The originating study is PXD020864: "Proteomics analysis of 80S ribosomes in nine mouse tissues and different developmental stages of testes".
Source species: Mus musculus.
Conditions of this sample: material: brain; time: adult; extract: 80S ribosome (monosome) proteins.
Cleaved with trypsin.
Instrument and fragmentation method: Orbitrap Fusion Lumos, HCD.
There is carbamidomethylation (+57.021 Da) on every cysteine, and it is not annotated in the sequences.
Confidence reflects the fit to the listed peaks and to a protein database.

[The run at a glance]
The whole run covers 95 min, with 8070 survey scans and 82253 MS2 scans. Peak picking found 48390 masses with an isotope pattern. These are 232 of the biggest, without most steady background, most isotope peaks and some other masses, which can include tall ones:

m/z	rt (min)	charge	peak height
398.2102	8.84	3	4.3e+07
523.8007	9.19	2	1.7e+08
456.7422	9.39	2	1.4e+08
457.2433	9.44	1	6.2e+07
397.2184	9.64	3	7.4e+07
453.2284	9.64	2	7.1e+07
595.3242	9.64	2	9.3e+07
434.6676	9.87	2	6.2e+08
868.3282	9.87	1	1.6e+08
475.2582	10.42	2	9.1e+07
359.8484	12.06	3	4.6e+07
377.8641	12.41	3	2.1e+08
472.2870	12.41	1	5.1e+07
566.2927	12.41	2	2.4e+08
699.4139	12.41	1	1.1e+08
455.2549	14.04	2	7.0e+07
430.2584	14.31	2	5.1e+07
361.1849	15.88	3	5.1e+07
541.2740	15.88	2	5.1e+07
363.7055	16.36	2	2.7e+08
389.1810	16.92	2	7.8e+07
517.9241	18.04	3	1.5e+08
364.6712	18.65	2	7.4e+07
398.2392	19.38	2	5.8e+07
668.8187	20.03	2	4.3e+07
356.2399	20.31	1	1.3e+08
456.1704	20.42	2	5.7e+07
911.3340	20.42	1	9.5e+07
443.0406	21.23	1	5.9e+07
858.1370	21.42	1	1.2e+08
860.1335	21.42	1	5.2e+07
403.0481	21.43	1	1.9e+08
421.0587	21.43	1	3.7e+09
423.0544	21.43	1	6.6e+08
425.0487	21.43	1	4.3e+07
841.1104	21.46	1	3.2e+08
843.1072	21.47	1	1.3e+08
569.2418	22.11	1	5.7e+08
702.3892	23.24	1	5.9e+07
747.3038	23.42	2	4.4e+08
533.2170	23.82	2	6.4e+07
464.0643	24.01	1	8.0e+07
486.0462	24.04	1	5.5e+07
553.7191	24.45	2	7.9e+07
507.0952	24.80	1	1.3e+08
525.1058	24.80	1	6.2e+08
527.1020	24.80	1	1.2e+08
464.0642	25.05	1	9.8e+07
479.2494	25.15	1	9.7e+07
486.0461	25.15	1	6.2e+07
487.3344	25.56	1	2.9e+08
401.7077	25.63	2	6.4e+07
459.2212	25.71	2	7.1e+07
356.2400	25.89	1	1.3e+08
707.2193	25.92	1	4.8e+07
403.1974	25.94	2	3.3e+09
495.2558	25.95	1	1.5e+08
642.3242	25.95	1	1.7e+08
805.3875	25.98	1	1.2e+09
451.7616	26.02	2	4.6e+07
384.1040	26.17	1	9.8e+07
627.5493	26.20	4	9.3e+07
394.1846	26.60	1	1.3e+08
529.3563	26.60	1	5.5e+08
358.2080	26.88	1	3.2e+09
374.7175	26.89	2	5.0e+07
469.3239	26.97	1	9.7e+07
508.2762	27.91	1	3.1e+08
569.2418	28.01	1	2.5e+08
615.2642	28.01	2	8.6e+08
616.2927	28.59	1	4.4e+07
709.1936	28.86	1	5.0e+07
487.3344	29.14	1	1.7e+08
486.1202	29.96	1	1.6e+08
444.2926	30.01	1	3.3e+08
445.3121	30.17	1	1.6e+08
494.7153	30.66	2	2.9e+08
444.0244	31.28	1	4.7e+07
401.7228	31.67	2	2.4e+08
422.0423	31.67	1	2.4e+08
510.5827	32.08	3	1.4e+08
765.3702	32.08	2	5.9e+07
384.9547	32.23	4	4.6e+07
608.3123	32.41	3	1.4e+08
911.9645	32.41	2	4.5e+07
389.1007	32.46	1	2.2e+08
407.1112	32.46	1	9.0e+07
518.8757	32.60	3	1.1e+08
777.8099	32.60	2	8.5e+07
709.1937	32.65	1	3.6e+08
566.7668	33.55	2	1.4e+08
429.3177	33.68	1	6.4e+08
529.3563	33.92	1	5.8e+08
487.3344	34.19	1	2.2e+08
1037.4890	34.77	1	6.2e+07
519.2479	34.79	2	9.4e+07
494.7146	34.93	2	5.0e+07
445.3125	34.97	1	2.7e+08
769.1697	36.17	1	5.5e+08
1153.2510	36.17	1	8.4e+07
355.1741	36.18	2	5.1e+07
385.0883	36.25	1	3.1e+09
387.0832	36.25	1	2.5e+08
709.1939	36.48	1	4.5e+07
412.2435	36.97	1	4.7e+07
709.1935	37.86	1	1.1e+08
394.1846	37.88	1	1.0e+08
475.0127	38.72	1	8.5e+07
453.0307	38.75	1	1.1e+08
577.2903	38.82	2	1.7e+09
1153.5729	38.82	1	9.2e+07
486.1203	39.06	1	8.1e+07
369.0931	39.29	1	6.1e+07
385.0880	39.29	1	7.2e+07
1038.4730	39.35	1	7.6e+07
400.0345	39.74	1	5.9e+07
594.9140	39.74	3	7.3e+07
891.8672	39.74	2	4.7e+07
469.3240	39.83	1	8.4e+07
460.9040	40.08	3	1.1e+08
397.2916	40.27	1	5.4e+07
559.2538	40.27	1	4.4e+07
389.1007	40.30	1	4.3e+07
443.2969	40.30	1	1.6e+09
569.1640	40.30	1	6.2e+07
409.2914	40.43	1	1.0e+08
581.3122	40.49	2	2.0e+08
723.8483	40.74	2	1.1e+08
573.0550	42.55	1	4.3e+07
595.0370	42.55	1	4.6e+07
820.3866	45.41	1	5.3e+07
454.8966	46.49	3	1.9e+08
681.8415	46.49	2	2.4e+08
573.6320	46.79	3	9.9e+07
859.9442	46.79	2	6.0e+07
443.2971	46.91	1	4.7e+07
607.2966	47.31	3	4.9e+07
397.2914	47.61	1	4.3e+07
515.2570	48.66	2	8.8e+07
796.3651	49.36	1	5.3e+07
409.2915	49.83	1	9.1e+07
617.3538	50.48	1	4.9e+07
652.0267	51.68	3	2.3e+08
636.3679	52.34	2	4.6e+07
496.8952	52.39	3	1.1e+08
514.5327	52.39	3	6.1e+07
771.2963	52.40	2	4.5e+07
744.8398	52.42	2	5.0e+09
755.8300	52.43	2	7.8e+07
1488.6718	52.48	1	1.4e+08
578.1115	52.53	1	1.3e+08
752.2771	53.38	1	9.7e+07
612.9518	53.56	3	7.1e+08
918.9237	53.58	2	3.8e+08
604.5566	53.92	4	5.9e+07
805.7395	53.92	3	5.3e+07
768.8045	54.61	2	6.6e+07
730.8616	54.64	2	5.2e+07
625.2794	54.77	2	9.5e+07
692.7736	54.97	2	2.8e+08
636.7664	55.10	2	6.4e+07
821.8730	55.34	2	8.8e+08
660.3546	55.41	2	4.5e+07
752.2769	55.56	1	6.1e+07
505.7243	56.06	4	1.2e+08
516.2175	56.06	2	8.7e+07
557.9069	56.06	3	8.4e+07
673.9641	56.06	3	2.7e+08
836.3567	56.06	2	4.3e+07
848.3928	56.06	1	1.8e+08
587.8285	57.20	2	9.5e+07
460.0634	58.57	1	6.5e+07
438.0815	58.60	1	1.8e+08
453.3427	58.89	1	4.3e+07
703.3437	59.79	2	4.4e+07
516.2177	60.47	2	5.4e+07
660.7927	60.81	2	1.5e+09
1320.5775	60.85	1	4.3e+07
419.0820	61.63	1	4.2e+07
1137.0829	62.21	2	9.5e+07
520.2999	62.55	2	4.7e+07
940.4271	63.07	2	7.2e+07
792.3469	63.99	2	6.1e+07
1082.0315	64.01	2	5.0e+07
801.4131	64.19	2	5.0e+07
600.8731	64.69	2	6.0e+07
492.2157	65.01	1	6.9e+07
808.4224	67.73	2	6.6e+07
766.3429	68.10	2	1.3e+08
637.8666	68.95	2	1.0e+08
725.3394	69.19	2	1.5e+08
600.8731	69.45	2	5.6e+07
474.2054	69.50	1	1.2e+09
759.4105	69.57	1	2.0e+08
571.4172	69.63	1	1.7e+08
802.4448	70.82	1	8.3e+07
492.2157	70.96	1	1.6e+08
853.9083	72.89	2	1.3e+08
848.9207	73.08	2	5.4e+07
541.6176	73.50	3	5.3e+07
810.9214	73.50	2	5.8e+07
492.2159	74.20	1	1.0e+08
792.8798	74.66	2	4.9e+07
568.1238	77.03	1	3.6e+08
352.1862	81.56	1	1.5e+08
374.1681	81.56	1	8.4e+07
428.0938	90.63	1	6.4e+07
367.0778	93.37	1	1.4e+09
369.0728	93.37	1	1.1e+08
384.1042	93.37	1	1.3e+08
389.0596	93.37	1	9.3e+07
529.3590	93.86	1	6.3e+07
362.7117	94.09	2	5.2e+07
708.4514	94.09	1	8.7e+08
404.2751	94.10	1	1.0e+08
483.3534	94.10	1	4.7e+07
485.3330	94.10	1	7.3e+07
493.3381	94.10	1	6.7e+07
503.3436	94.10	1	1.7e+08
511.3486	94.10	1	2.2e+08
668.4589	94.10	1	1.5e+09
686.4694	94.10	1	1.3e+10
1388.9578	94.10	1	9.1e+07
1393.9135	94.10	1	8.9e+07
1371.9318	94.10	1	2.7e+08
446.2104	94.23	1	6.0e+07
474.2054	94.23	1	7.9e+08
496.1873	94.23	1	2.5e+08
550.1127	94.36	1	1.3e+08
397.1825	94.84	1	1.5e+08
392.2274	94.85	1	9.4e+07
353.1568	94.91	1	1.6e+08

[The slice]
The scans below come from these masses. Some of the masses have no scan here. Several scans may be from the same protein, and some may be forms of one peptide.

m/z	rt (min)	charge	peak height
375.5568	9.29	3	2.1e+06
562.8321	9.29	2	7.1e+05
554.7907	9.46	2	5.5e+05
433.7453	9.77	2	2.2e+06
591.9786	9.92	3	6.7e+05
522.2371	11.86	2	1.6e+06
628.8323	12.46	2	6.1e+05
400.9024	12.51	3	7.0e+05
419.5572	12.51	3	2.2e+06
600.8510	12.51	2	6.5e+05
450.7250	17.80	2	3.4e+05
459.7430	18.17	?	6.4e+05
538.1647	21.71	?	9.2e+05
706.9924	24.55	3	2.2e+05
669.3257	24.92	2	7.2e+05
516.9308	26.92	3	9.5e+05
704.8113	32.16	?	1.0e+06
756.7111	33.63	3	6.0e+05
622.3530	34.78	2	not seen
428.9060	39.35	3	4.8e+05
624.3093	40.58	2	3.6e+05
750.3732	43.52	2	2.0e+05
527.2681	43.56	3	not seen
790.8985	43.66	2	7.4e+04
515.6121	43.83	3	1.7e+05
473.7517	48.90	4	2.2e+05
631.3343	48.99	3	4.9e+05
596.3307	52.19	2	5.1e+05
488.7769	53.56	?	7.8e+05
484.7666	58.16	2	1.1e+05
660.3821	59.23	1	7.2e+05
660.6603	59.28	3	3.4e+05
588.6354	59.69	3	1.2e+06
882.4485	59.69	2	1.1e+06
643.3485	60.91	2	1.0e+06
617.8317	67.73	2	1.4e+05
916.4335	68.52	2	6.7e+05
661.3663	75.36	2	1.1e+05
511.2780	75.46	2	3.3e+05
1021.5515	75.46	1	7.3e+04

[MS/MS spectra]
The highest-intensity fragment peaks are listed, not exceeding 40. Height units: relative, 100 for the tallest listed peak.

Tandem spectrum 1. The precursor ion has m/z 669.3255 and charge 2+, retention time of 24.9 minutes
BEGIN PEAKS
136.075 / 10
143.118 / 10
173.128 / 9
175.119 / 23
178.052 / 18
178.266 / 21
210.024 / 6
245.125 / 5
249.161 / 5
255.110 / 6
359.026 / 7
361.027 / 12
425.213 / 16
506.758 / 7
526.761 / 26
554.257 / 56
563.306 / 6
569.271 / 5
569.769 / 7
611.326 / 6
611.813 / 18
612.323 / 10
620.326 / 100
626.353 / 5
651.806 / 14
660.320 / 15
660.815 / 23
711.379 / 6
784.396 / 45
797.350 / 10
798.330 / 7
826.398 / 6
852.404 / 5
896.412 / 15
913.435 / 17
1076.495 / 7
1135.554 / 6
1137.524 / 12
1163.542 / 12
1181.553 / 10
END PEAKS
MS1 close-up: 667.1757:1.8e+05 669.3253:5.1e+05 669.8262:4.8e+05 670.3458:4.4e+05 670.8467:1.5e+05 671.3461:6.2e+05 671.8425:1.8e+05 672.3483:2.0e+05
Peptide matches:
#1 GLDRVQDEYSR: 0.99
What each peak is: 136.075 immonium Y, 143.118 a2, 175.119 y1, 245.125 y2-NH3, 425.213 y3, 526.761 y8++, 554.257 y4, 660.320 prec-H2O++, 660.815 prec-NH3++, 784.396 b7, 797.350 y6, 896.412 y7, 913.435 b8, 1076.495 b9, 1163.542 b10

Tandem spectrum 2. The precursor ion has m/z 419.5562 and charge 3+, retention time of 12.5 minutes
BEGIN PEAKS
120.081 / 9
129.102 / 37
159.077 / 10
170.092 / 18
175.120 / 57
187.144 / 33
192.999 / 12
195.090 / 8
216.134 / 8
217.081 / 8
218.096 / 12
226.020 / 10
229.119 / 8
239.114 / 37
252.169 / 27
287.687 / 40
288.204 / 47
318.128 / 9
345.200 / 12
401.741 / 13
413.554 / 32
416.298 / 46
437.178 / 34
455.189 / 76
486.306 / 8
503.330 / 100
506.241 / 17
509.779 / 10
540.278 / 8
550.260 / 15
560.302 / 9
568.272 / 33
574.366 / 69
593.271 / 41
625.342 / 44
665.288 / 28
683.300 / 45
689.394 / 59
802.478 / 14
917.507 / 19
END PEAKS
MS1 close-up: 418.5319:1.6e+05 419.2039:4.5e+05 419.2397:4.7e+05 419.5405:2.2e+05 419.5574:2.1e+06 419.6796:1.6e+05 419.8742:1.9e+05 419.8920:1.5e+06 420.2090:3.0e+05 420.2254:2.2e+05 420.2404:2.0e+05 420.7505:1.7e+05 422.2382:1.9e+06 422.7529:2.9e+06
Peptide matches:
#1 HTTDLDASKIR: 0.99
What each peak is: 159.077 int(AS), 175.120 y1, 216.134 int(SK), 217.081 int(TD), 229.119 int(DL), 239.114 b2, 252.169 y4++, 287.687 y5++, 288.204 y2, 318.128 int(TTD), 345.200 y6++, 401.741 y7++, 413.554 prec-H2O+++, 416.298 y3, 437.178 b4-H2O, 455.189 b4, 486.306 y4-NH3, 503.330 y4, 509.779 y9++, 540.278 a5, 550.260 b5-H2O, 560.302 y10++, 568.272 b5, 574.366 y5, 665.288 b6-H2O, 683.300 b6, 689.394 y6, 802.478 y7, 917.507 y8

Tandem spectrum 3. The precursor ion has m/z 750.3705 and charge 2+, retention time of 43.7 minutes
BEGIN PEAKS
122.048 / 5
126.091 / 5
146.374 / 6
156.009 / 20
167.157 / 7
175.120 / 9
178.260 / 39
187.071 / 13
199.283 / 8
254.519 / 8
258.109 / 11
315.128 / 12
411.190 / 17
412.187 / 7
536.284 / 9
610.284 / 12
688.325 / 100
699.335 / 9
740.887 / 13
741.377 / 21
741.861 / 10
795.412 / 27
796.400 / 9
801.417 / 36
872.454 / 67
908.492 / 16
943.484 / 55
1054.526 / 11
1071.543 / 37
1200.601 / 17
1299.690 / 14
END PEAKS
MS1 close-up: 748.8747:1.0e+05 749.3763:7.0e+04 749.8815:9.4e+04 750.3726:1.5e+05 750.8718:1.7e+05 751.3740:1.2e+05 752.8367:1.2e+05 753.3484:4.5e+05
Peptide matches:
#1 EGLEQAALPAEESR: 0.99
What each peak is: 175.120 y1, 187.071 b2, 258.109 int(EQ), 411.190 b4-H2O, 536.284 y10++, 610.284 b6-H2O, 688.325 y6, 699.335 b7, 741.377 prec-H2O++, 741.861 prec-NH3++, 801.417 y7, 872.454 y8, 943.484 y9, 1054.526 y10-NH3, 1071.543 y10, 1200.601 y11

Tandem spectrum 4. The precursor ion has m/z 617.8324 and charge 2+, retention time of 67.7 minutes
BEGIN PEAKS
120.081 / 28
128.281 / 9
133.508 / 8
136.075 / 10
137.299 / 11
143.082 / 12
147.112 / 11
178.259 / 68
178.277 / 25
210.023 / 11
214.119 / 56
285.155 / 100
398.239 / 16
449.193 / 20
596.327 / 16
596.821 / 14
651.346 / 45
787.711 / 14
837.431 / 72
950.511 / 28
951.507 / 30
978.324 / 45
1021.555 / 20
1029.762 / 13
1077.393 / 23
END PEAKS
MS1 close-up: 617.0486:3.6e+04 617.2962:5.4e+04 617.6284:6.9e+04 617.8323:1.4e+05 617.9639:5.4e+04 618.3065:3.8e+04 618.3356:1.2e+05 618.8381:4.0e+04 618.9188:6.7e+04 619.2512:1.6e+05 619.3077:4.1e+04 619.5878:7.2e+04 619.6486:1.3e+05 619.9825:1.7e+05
Peptide matches:
#1 [Carbamyl]-GIALWGGDKFK: 0.80
What each peak is: 120.081 immonium F, 147.112 y1, 214.119 b2, 285.155 b3, 398.239 b4, 651.346 y6, 837.431 y7, 950.511 y8, 951.507 y8 M+1, 1021.555 y9

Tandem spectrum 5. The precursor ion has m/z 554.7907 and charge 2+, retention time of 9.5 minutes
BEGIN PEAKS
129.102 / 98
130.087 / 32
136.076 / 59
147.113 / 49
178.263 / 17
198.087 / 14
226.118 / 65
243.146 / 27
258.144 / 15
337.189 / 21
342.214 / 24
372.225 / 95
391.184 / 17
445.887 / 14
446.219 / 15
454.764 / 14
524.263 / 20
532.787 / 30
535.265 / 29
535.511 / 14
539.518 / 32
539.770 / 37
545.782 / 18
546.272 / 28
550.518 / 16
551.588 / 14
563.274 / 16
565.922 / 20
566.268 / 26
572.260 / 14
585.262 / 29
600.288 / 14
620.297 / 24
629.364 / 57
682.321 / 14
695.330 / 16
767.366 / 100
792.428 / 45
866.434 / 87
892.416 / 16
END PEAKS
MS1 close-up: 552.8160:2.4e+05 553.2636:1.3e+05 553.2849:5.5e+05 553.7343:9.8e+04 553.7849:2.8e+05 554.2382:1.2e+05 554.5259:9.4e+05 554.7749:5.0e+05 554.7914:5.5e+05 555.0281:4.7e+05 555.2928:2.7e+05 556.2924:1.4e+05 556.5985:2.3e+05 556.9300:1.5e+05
Peptide matches:
#1 NKVFASSAER: 0.90
What each peak is: 226.118 b2-NH3, 243.146 b2, 342.214 b3, 545.782 prec-H2O++, 546.272 prec-NH3++, 620.297 y6, 767.366 y7, 866.434 y8

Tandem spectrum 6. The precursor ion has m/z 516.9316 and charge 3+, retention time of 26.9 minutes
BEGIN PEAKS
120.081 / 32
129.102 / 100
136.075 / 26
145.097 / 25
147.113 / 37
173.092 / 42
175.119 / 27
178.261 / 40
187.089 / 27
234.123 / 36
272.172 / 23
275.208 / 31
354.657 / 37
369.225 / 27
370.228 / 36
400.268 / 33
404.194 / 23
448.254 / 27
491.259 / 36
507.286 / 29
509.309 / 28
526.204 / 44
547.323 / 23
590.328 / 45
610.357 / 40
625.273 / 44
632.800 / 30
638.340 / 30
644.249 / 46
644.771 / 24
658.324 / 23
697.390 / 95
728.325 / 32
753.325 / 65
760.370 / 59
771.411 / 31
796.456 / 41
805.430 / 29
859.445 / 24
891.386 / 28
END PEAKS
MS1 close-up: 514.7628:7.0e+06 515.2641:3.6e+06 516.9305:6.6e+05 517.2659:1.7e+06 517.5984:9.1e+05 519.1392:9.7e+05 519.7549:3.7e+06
Peptide matches:
#1 SWHDVQVSTAYKK: 0.99
What each peak is: 129.102 y1-H2O, 136.075 immonium Y, 147.113 y1, 275.208 y2, 509.309 y4, 526.204 b4, 610.357 y5, 625.273 b5, 638.340 y11++, 697.390 y6, 753.325 b6, 796.456 y7

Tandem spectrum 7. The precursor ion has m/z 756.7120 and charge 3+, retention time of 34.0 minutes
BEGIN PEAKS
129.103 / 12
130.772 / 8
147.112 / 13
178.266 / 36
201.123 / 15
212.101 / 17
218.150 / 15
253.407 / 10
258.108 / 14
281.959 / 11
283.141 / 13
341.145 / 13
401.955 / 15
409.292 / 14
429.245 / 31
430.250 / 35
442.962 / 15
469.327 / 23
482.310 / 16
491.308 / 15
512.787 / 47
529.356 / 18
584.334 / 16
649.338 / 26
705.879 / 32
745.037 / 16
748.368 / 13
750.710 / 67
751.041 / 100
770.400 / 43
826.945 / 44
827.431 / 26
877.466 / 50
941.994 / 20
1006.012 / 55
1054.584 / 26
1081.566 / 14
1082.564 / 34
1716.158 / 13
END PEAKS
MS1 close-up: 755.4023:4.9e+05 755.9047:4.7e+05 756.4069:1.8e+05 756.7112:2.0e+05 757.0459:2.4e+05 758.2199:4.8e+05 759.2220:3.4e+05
Peptide matches:
#1 QEGAETLELSADGRPVTTHTR: 0.90
What each peak is: 201.123 int(LS), 258.108 b2, 512.787 y9++, 649.338 y12++, 705.879 y13++, 750.710 prec-H2O+++, 751.041 prec-NH3+++, 770.400 y14++, 826.945 y15++, 877.466 y16++, 941.994 y17++, 1006.012 y19++

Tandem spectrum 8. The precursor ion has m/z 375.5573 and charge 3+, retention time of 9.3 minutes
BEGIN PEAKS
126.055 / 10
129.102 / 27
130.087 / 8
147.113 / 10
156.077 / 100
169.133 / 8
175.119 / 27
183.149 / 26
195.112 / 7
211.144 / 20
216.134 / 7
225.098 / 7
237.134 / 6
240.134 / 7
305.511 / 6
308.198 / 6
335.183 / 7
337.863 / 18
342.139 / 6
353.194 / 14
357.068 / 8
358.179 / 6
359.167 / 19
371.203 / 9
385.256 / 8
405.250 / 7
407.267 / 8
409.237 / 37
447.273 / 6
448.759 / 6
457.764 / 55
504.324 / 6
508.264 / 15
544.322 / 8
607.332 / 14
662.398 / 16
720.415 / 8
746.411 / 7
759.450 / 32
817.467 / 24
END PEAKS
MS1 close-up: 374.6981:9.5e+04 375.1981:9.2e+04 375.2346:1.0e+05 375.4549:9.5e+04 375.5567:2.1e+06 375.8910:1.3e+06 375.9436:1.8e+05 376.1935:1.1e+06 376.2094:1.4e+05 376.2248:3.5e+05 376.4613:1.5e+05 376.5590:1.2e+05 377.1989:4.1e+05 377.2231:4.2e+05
Peptide matches:
#1 IPPPLVHSKH: 0.99
What each peak is: 156.077 y1, 183.149 a2, 195.112 int(PP), 211.144 b2, 216.134 int(SK), 225.098 int(HS), 237.134 int(VH), 305.511 y8+++, 308.198 b3, 337.863 y9+++, 353.194 y3-H2O, 371.203 y3, 405.250 b4, 407.267 int(PPLV), 409.237 y7++, 447.273 int(PLVH), 448.759 y8-H2O++, 457.764 y8++, 508.264 y4, 544.322 int(PPLVH), 607.332 y5, 662.398 int(PLVHSK), 720.415 y6, 817.467 y7

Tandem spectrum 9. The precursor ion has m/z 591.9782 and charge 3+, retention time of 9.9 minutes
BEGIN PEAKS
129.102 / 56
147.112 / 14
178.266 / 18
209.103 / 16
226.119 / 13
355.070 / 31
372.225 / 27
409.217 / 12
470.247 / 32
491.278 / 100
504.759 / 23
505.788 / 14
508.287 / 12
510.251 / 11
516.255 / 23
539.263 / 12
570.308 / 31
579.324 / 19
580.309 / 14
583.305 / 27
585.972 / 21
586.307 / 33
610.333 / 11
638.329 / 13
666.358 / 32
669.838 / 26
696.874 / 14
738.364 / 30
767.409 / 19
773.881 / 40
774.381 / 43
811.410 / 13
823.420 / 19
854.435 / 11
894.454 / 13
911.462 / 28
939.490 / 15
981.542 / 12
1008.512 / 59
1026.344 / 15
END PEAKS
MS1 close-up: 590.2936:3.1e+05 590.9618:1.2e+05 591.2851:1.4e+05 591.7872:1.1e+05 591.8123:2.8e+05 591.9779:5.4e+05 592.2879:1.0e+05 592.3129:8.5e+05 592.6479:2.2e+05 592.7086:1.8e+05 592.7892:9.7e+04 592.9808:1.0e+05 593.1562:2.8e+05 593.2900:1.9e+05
Peptide matches:
#1 KVAHSDKPGSTSAVSFR: 0.99
What each peak is: 209.103 int(AH), 409.217 y3, 504.759 y10++, 508.287 y4, 516.255 y15+++, 579.324 y5, 585.972 prec-H2O+++, 586.307 prec-NH3+++, 610.333 a6, 638.329 b6, 666.358 y6, 669.838 y13++, 738.364 y14++, 767.409 y7, 773.881 y15++, 774.381 y15++ M+1, 823.420 y16++, 854.435 y8, 911.462 y9, 1008.512 y10

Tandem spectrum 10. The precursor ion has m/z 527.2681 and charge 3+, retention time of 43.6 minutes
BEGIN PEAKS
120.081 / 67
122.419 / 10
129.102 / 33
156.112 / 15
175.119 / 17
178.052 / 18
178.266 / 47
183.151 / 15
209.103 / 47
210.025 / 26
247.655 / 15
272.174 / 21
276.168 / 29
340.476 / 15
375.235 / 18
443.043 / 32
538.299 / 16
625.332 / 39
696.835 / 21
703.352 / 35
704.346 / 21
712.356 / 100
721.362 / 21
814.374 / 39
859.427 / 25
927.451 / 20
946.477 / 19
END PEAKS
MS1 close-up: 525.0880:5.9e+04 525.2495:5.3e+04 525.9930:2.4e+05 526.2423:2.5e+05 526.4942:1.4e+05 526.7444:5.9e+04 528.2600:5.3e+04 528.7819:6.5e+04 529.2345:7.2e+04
Peptide matches:
#1 AHPLSQSFSSYSIR: 0.99
What each peak is: 120.081 immonium F, 175.119 y1, 209.103 b2, 375.235 y3, 538.299 y4, 625.332 y5, 712.356 y6, 721.362 b7, 859.427 y7

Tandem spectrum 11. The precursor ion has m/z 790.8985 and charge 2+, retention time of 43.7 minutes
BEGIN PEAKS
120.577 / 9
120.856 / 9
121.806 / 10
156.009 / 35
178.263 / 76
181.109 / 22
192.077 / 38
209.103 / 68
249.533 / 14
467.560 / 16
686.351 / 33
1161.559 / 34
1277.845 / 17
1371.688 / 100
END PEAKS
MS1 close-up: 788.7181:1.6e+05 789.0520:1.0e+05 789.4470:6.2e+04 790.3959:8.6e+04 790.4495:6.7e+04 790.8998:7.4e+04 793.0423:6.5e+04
Peptide matches:
#1 AHPLSQSFSSYSIR picked at isotope +1: 0.60
What each peak is: 181.109 a2, 209.103 b2, 686.351 y12++, 1161.559 y10, 1371.688 y12

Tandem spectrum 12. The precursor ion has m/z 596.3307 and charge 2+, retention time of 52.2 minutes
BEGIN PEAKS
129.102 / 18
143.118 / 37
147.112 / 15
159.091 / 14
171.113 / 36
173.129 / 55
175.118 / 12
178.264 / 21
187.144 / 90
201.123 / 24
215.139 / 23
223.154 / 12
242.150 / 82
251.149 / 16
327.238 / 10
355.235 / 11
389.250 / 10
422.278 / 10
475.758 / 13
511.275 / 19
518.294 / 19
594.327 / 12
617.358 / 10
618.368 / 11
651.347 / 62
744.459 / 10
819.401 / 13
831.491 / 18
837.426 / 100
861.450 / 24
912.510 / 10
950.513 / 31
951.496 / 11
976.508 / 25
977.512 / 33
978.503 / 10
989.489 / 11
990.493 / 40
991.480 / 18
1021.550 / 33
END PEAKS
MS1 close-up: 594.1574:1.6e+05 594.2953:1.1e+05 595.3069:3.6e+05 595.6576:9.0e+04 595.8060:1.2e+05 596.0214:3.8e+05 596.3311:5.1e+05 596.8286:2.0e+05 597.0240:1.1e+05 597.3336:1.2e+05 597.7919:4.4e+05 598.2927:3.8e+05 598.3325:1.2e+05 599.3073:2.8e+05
Peptide matches:
#1 GIALWGGDKFK: 0.99
What each peak is: 129.102 y1-H2O, 143.118 a2, 147.112 y1, 159.091 immonium W, 171.113 b2, 242.150 b3, 327.238 a4, 355.235 b4, 422.278 y3, 475.758 y8++, 511.275 y9++, 594.327 y5, 651.347 y6, 837.426 y7, 950.513 y8, 1021.550 y9
Likely interfering peptide: HLEINPDHSIIETLR (3+), giving 175.118 y1, 251.149 b2, 389.250 y3, 518.294 y4, 744.459 y6, 819.401 b7, 831.491 y7

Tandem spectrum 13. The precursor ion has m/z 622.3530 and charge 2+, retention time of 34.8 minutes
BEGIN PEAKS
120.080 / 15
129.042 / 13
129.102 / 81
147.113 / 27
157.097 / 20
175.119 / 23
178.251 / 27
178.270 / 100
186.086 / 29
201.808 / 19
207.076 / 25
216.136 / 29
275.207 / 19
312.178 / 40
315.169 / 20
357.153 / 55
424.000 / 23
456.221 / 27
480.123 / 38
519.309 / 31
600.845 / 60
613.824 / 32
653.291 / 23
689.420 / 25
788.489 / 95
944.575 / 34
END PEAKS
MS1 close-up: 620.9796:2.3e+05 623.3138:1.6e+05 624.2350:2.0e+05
Peptide matches:
#1 [Carbamyl]-AANGVVLATEKK: 0.85
What each peak is: 129.102 y1-H2O, 147.113 y1, 186.086 b2, 275.207 y2, 357.153 b4, 456.221 b5, 689.420 y6, 788.489 y7, 944.575 y9

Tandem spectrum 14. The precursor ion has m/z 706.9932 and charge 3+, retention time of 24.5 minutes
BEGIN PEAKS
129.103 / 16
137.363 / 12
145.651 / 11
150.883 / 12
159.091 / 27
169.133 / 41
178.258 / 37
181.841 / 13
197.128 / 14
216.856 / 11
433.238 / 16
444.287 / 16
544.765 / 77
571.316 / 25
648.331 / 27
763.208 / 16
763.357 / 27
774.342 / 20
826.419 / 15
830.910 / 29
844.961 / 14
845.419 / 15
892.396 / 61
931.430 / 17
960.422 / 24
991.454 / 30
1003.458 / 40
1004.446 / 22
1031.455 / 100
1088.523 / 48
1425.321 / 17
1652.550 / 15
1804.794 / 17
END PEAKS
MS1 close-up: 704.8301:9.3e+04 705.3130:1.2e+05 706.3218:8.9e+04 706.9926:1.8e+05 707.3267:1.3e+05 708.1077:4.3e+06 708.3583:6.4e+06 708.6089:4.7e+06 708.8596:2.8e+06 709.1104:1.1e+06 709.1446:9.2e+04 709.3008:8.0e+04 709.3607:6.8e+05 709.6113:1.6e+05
Peptide matches:
#1 WASSREDAGAPVEDSQGQTK: 0.90
What each peak is: 129.103 y1-H2O, 159.091 immonium W, 169.133 int(PV-CO), 197.128 int(PV), 433.238 y4, 544.765 y10++, 648.331 y6, 763.357 y7, 892.396 y8, 931.430 y18++, 960.422 b9, 1003.458 a10, 1031.455 b10, 1088.523 y10

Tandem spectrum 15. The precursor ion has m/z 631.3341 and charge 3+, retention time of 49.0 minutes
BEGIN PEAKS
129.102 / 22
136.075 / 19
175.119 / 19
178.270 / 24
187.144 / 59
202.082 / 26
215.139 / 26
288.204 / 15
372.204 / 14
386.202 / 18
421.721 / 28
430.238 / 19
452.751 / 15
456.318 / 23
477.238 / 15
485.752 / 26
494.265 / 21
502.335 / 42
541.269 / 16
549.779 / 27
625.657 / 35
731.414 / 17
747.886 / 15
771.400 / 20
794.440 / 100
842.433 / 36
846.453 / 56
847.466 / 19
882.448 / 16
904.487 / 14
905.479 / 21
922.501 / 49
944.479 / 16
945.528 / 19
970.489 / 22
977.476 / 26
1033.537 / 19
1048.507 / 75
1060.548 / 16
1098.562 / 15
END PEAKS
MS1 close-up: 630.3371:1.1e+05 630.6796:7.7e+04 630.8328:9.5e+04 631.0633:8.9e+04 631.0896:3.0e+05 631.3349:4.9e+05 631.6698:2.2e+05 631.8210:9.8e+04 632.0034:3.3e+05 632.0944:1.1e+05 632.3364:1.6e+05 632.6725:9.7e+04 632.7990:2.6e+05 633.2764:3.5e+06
Peptide matches:
#1 KDREELAQQYETILR: 0.99
What each peak is: 136.075 immonium Y, 175.119 y1, 187.144 int(TI-CO), 215.139 int(TI), 288.204 y2, 386.202 b6++, 421.721 b7++, 452.751 y7-H2O++, 477.238 b8-NH3++, 485.752 b8++, 502.335 y4, 541.269 b9-NH3++, 549.779 b9++, 625.657 prec-NH3+++, 771.400 b6, 794.440 y6, 842.433 b7, 882.448 y14++, 904.487 y7-H2O, 905.479 y7-NH3, 922.501 y7, 970.489 b8, 1033.537 y8-NH3, 1098.562 b9

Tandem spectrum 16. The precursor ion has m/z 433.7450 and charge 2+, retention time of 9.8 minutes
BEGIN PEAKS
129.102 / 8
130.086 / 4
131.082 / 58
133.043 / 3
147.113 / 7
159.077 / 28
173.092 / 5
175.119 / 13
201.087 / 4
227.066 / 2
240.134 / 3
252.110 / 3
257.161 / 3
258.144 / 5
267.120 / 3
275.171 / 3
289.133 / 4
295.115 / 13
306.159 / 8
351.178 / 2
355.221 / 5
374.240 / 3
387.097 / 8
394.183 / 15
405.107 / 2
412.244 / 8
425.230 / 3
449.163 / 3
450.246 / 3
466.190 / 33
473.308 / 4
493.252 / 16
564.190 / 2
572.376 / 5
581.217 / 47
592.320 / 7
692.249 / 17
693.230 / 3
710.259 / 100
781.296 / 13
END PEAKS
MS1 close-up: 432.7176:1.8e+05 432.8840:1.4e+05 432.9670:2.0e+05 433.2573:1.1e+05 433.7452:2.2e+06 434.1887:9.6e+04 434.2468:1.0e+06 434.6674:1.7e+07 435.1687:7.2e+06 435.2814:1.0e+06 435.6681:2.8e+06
Peptide matches:
#1 [Carbamyl]-GGHVVVQK: 0.80
What each peak is: 129.102 y1-H2O, 130.086 y1-NH3, 147.113 y1, 257.161 y2-H2O, 258.144 y2-NH3, 267.120 a3, 275.171 y2, 295.115 b3, 355.221 y6++, 374.240 y3, 394.183 b4, 425.230 prec-NH3++, 473.308 y4, 493.252 b5, 572.376 y5, 592.320 b6

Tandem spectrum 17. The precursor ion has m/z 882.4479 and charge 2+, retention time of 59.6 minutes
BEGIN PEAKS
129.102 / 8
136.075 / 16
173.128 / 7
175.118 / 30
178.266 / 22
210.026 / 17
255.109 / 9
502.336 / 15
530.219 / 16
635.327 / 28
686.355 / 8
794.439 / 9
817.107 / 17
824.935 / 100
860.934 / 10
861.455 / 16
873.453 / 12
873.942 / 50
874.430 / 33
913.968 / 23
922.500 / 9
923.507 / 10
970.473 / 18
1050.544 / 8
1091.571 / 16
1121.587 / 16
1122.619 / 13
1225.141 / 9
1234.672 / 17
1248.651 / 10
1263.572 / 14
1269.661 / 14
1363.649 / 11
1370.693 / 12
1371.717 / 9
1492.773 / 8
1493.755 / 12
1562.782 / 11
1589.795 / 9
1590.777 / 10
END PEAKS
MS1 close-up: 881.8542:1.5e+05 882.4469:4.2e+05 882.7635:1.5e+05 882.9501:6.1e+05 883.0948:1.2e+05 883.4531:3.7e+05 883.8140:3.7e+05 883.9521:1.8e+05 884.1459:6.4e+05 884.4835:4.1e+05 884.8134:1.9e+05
Against scan 15, the neutral mass is about 128.10 Da lighter. Recurring here: scan 15's y1, y4, y6 and y7. Moved by the same mass: that scan's b9 to 970.473 (b8 here).
Peptide matches:
#1 DREELAQQYETILR: 0.99
What each peak is: 136.075 immonium Y, 175.118 y1, 255.109 b2-NH3, 502.336 y4, 530.219 b4, 794.439 y6, 824.935 y13++, 873.453 prec-H2O++, 873.942 prec-NH3++, 922.500 y7, 970.473 b8, 1050.544 y8, 1121.587 y9, 1234.672 y10, 1492.773 y12, 1589.795 b13

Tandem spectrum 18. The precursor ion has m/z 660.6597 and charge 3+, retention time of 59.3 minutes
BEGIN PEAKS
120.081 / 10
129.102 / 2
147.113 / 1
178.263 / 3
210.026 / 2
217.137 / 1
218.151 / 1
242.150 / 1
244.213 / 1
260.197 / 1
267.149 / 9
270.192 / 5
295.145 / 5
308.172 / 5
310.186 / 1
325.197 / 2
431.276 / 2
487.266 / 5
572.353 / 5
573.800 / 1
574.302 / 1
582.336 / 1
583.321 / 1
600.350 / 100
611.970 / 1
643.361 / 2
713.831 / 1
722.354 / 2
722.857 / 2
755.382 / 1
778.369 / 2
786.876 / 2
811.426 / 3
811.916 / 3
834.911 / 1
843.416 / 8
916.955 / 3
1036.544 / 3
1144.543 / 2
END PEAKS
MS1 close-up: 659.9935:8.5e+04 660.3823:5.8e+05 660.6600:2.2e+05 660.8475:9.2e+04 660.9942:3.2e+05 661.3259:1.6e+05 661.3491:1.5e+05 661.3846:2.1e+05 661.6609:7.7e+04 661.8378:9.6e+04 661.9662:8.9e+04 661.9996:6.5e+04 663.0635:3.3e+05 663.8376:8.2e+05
Peptide matches:
#1 FFLENGKHDEAWM[Oxidation]VLK: 0.90
What each peak is: 120.081 immonium F, 129.102 y1-H2O, 147.113 y1, 260.197 y2, 267.149 a2, 295.145 b2, 722.354 y12++, 722.857 y12++ M+1, 778.369 y13-NH3++, 786.876 y13++, 834.911 y14-NH3++, 843.416 y14++, 916.955 y15++, 1144.543 y9

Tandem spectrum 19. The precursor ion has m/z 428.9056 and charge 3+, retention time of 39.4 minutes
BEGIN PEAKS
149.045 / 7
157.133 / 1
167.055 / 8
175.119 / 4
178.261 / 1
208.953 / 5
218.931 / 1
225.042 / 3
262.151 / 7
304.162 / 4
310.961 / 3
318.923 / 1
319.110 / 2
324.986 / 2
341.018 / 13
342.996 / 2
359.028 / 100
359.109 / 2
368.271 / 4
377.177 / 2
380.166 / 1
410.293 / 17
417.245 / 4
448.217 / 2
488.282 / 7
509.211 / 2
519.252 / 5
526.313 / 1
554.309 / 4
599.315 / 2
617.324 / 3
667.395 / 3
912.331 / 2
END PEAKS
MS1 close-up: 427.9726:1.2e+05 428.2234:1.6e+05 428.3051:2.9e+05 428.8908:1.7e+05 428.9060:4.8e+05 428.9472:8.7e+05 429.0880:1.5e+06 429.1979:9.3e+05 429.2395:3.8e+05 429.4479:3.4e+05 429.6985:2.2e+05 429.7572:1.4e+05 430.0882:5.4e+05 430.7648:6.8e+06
Peptide matches:
#1 FLHGVIVAADSR: 0.90
What each peak is: 175.119 y1, 262.151 y2, 377.177 y3, 448.217 y4, 519.252 y5, 526.313 a5, 554.309 b5, 667.395 b6

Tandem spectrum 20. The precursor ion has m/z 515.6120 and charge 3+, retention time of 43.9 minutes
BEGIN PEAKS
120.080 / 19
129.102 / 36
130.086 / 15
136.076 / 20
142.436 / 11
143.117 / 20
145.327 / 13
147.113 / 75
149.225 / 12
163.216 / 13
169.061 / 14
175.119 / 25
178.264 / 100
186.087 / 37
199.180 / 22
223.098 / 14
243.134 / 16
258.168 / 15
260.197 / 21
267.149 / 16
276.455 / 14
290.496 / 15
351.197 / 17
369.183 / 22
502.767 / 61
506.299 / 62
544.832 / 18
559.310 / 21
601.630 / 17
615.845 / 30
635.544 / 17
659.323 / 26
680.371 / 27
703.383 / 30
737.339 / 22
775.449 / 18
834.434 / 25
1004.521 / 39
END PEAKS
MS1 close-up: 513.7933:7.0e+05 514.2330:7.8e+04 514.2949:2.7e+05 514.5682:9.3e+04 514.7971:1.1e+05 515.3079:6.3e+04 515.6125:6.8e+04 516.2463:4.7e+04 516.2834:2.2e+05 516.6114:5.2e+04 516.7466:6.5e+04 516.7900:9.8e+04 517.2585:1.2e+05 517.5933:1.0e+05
Peptide matches:
#1 GQELIGLMANSQKR: 0.99
What each peak is: 169.061 b2-NH3, 175.119 y1, 186.087 b2, 502.767 y9++, 559.310 y10++, 615.845 y11++, 680.371 y12++, 703.383 y6, 1004.521 y9

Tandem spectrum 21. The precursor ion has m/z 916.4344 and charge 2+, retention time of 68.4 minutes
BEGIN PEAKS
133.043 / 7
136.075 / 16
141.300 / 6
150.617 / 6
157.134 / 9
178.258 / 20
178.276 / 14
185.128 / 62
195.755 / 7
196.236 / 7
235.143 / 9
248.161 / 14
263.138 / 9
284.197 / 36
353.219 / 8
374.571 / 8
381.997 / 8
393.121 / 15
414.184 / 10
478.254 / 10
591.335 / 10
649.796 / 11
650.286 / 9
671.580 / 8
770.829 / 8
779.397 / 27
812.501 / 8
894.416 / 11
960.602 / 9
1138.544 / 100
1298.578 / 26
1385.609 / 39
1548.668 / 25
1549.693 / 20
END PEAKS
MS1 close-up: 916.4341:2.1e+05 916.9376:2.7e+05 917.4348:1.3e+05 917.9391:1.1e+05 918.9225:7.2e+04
Peptide matches:
#1 IAVYSCPFDGMITETK: 0.99
What each peak is: 133.043 immonium C(cam), 136.075 immonium Y, 157.134 a2, 185.128 b2, 235.143 int(VY-CO), 248.161 y2, 263.138 int(VY), 284.197 b3, 478.254 y4, 591.335 y5, 649.796 y11++, 779.397 y7, 894.416 y8, 1138.544 y10, 1298.578 y11, 1385.609 y12, 1548.668 y13

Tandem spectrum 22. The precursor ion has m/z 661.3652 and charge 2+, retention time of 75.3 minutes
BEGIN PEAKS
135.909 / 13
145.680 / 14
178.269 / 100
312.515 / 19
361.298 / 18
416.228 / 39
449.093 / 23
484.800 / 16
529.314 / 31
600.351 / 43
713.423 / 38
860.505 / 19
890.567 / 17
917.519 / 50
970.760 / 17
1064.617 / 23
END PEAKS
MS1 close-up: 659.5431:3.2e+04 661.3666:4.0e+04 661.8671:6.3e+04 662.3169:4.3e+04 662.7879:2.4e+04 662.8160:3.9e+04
Peptide matches:
#1 VGTFGFLALPGSR: 0.99
What each peak is: 416.228 y4, 529.314 y5, 600.351 y6, 860.505 y8, 917.519 y9

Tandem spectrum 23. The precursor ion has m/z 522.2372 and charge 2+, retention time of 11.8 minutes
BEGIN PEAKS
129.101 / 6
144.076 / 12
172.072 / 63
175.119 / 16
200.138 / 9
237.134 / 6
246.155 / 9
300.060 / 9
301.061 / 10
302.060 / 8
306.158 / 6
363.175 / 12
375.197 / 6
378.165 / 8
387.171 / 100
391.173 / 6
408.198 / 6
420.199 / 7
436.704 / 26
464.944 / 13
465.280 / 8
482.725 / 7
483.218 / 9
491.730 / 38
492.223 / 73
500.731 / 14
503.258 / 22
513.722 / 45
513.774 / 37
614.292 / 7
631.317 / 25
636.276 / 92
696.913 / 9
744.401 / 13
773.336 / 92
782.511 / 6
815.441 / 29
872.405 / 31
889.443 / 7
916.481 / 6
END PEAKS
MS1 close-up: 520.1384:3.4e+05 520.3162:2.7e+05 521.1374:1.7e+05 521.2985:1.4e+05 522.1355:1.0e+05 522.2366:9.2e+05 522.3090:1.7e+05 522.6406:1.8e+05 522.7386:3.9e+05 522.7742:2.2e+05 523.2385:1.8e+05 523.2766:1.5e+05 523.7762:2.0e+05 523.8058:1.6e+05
Peptide matches:
#1 [Carbamyl]-QVHDTNMR: 0.90
What each peak is: 144.076 a1, 172.072 b1, 175.119 y1, 237.134 int(VH), 306.158 y2, 378.165 y6-H2O++, 387.171 y6++, 391.173 b3-NH3, 408.198 b3, 420.199 y3, 436.704 y7++, 513.722 prec-NH3++, 636.276 y5, 773.336 y6, 872.405 y7

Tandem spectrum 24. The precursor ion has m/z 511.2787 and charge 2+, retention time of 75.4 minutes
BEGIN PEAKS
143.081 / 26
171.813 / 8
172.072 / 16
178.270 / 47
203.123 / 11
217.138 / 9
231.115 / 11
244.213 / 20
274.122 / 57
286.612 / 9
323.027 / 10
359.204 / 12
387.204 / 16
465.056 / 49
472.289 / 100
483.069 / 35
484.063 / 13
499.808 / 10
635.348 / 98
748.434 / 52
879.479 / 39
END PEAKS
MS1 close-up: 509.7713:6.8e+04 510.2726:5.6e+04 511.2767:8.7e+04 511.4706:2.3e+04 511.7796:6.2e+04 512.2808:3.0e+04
Peptide matches:
#1 [Carbamyl]-VMLYPSRI: 0.85
What each peak is: 143.081 b1, 274.122 b2, 359.204 a3, 387.204 b3, 472.289 y4, 635.348 y5, 748.434 y6, 879.479 y7

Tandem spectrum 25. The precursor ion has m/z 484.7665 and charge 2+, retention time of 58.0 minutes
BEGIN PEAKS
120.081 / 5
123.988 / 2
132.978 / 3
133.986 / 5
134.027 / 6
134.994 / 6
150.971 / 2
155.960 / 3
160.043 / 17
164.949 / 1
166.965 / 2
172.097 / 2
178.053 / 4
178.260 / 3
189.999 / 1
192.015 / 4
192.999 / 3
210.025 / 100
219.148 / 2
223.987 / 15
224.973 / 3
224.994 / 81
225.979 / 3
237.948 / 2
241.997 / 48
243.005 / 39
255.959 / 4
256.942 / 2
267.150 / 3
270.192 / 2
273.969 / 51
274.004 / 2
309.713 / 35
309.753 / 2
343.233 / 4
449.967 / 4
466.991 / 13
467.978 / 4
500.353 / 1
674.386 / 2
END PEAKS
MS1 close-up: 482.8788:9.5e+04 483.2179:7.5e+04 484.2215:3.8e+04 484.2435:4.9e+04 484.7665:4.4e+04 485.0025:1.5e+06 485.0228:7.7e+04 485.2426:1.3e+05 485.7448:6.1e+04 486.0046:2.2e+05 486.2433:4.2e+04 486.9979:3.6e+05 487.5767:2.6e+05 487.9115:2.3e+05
Peptide matches: no peptide assigned

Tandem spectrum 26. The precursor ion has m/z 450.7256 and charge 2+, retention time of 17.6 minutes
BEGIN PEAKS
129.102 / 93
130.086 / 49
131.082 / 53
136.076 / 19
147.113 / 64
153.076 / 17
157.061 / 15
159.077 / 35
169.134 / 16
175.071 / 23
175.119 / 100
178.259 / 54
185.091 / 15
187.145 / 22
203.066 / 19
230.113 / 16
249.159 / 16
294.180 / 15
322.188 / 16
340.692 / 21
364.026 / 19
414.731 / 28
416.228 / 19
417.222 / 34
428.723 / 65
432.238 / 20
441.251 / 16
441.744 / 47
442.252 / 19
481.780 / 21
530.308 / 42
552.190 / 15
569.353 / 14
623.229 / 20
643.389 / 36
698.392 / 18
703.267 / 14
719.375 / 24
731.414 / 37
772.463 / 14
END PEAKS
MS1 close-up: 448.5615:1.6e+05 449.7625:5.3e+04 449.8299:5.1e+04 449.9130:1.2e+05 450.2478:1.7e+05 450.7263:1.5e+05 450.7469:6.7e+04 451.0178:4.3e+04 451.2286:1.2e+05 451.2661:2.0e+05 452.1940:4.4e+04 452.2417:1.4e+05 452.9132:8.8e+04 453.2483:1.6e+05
Peptide matches:
#1 SDEKFFK: 0.99
What each peak is: 129.102 y1-H2O, 130.086 y1-NH3, 147.113 y1, 175.071 a2, 203.066 b2, 294.180 y2, 340.692 y5-H2O++, 441.251 y3, 569.353 y4, 698.392 y5

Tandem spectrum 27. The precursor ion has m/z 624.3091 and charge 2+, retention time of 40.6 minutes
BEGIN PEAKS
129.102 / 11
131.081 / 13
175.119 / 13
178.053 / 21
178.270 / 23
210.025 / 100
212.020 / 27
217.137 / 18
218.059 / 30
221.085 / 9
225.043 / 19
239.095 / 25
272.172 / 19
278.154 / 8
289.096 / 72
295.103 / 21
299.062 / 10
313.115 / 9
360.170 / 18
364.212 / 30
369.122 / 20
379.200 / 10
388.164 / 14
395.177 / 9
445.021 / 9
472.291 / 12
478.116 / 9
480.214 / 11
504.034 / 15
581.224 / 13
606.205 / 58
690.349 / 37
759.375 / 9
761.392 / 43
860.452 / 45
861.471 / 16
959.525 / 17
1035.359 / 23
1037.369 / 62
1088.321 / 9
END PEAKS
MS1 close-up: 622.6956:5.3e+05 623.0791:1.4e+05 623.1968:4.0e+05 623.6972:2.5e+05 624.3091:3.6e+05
Peptide matches:
#1 CGAVVAPISDMK: 0.99
What each peak is: 129.102 y1-H2O, 218.059 b2, 278.154 y2, 289.096 b3, 360.170 a4, 388.164 b4, 480.214 y4, 690.349 y6, 761.392 y7, 860.452 y8, 959.525 y9

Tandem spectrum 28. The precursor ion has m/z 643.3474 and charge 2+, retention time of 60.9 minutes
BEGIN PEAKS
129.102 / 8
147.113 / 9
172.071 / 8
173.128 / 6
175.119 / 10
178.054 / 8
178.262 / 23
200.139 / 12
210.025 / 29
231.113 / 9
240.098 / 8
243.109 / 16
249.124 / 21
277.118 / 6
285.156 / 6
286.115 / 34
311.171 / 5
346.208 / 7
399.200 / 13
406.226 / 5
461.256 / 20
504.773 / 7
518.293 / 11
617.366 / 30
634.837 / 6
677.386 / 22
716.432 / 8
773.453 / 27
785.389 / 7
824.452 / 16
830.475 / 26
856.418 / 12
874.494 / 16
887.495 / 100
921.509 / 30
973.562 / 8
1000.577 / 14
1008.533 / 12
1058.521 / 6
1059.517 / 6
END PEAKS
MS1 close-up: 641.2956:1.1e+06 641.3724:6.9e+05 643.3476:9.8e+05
Peptide matches:
#1 [Carbamyl]-AGNLGGGVVTIER: 0.85
What each peak is: 172.071 b2, 175.119 y1, 285.156 int(GNL), 286.115 b3, 399.200 b4, 518.293 y4, 617.366 y5, 634.837 prec-NH3++, 716.432 y6, 773.453 y7, 830.475 y8, 887.495 y9, 1000.577 y10

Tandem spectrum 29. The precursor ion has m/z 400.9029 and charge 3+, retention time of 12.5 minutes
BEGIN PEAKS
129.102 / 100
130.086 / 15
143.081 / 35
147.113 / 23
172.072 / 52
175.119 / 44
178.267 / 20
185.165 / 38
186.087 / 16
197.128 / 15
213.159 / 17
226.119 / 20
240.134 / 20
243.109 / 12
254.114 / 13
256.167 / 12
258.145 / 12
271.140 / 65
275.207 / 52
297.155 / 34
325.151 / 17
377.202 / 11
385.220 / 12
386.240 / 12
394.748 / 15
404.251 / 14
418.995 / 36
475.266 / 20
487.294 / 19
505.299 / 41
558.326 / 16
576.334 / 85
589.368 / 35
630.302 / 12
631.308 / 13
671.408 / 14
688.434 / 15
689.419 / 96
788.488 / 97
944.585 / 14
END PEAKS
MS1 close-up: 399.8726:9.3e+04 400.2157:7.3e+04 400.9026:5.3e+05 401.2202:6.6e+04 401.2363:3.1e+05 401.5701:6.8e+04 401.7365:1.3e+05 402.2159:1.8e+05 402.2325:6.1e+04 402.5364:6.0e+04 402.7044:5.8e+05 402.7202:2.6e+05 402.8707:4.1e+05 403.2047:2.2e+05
Against scan 13, the neutral mass is about 43.00 Da lighter. Shared peaks include scan 13's y1, y2, y6, y7 and y9. Moved by the same mass: that scan's b2 to 143.081.
Peptide matches:
#1 AANGVVLATEKK: 0.99
What each peak is: 129.102 y1-H2O, 130.086 y1-NH3, 143.081 b2, 147.113 y1, 172.072 int(NG), 185.165 int(VL-CO), 186.087 int(AN), 213.159 int(VL), 240.134 int(EK-H2O), 243.109 int(ANG), 256.167 int(GVV), 258.145 int(EK), 271.140 int(NGV), 275.207 y2, 386.240 y3-H2O, 394.748 y7++, 404.251 y3, 505.299 y4, 558.326 y5-H2O, 576.334 y5, 671.408 y6-H2O, 689.419 y6, 788.488 y7, 944.585 y9

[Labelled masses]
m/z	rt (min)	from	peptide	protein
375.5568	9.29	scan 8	IPPPLVHSKH	Ckmt1
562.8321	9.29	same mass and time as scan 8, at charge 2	IPPPLVHSKH	Ckmt1
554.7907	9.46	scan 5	NKVFASSAER	Snap47
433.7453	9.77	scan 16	[Carbamyl]-GGHVVVQK (uncertain)	Slc17a7, if the peptide is right
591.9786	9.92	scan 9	KVAHSDKPGSTSAVSFR	Vapa
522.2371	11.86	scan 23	[Carbamyl]-QVHDTNMR	Sv2a (or a close relative)
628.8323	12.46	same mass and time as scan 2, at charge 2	HTTDLDASKIR	Ckmt1
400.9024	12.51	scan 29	AANGVVLATEKK	Psma2
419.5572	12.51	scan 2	HTTDLDASKIR	Ckmt1
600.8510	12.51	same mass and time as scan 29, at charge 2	AANGVVLATEKK	Psma2
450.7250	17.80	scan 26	SDEKFFK	Dpp10
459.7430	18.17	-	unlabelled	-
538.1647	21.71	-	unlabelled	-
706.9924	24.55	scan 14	WASSREDAGAPVEDSQGQTK	Chgb
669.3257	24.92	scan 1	GLDRVQDEYSR	Sv2a
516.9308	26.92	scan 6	SWHDVQVSTAYKK	a variant or close relative of Tpd52l2
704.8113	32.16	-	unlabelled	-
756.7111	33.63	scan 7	QEGAETLELSADGRPVTTHTR	Slc17a7
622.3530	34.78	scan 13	[Carbamyl]-AANGVVLATEKK	Psma2
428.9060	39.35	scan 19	FLHGVIVAADSR	Psmb5
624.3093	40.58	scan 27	CGAVVAPISDMK	Dpp10
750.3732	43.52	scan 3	EGLEQAALPAEESR	Tmx4
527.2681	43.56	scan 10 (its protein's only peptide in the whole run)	AHPLSQSFSSYSIR	Tpd52l2 (rests on one peptide)
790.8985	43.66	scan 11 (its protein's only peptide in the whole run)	AHPLSQSFSSYSIR picked at isotope +1 (uncertain)	Tpd52l2, if the peptide is right (rests on one peptide)
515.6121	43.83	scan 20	GQELIGLMANSQKR	Snap47
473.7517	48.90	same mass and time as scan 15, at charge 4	KDREELAQQYETILR	Sv2a
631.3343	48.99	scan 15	KDREELAQQYETILR	Sv2a
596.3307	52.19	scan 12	GIALWGGDKFK	Eif3b
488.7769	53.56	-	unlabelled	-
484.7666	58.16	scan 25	unlabelled	-
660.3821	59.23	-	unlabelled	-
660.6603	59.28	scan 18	FFLENGKHDEAWM[Oxidation]VLK	Sv2a
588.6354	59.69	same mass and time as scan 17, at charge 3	DREELAQQYETILR	Sv2a
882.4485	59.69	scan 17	DREELAQQYETILR	Sv2a
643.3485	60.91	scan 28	[Carbamyl]-AGNLGGGVVTIER	Rpl22
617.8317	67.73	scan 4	[Carbamyl]-GIALWGGDKFK (uncertain)	Eif3b, if the peptide is right
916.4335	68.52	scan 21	IAVYSCPFDGMITETK	Cct8
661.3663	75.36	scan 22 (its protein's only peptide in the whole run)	VGTFGFLALPGSR	Ache (rests on one peptide)
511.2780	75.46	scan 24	[Carbamyl]-VMLYPSRI	Rpl35a
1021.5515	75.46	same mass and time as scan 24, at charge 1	[Carbamyl]-VMLYPSRI	Rpl35a

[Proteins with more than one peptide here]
- Scans 1, 15, 17, 18 and 23: 5 peptides of Synaptic vesicle glycoprotein 2A (Sv2a, Q9JIS5). These scans cover residues 33-43, 143-157 and 360-383 of its 742 residues. 1 of the peptides could also come from a close relative.
- Scans 2 and 8: 2 peptides of Creatine kinase U-type, mitochondrial (Ckmt1, P30275). These scans cover residues 141-151 and 409-418 of its 418 residues.
- Scans 5 and 20: 2 peptides of Synaptosomal-associated protein 47 (Snap47, Q8R570). These scans cover residues 119-132 and 312-321 of its 413 residues.
- Scans 26 and 27: 2 peptides of Inactive dipeptidyl peptidase 10 (Dpp10, Q6NXK7). These scans cover residues 664-682 of its 797 residues.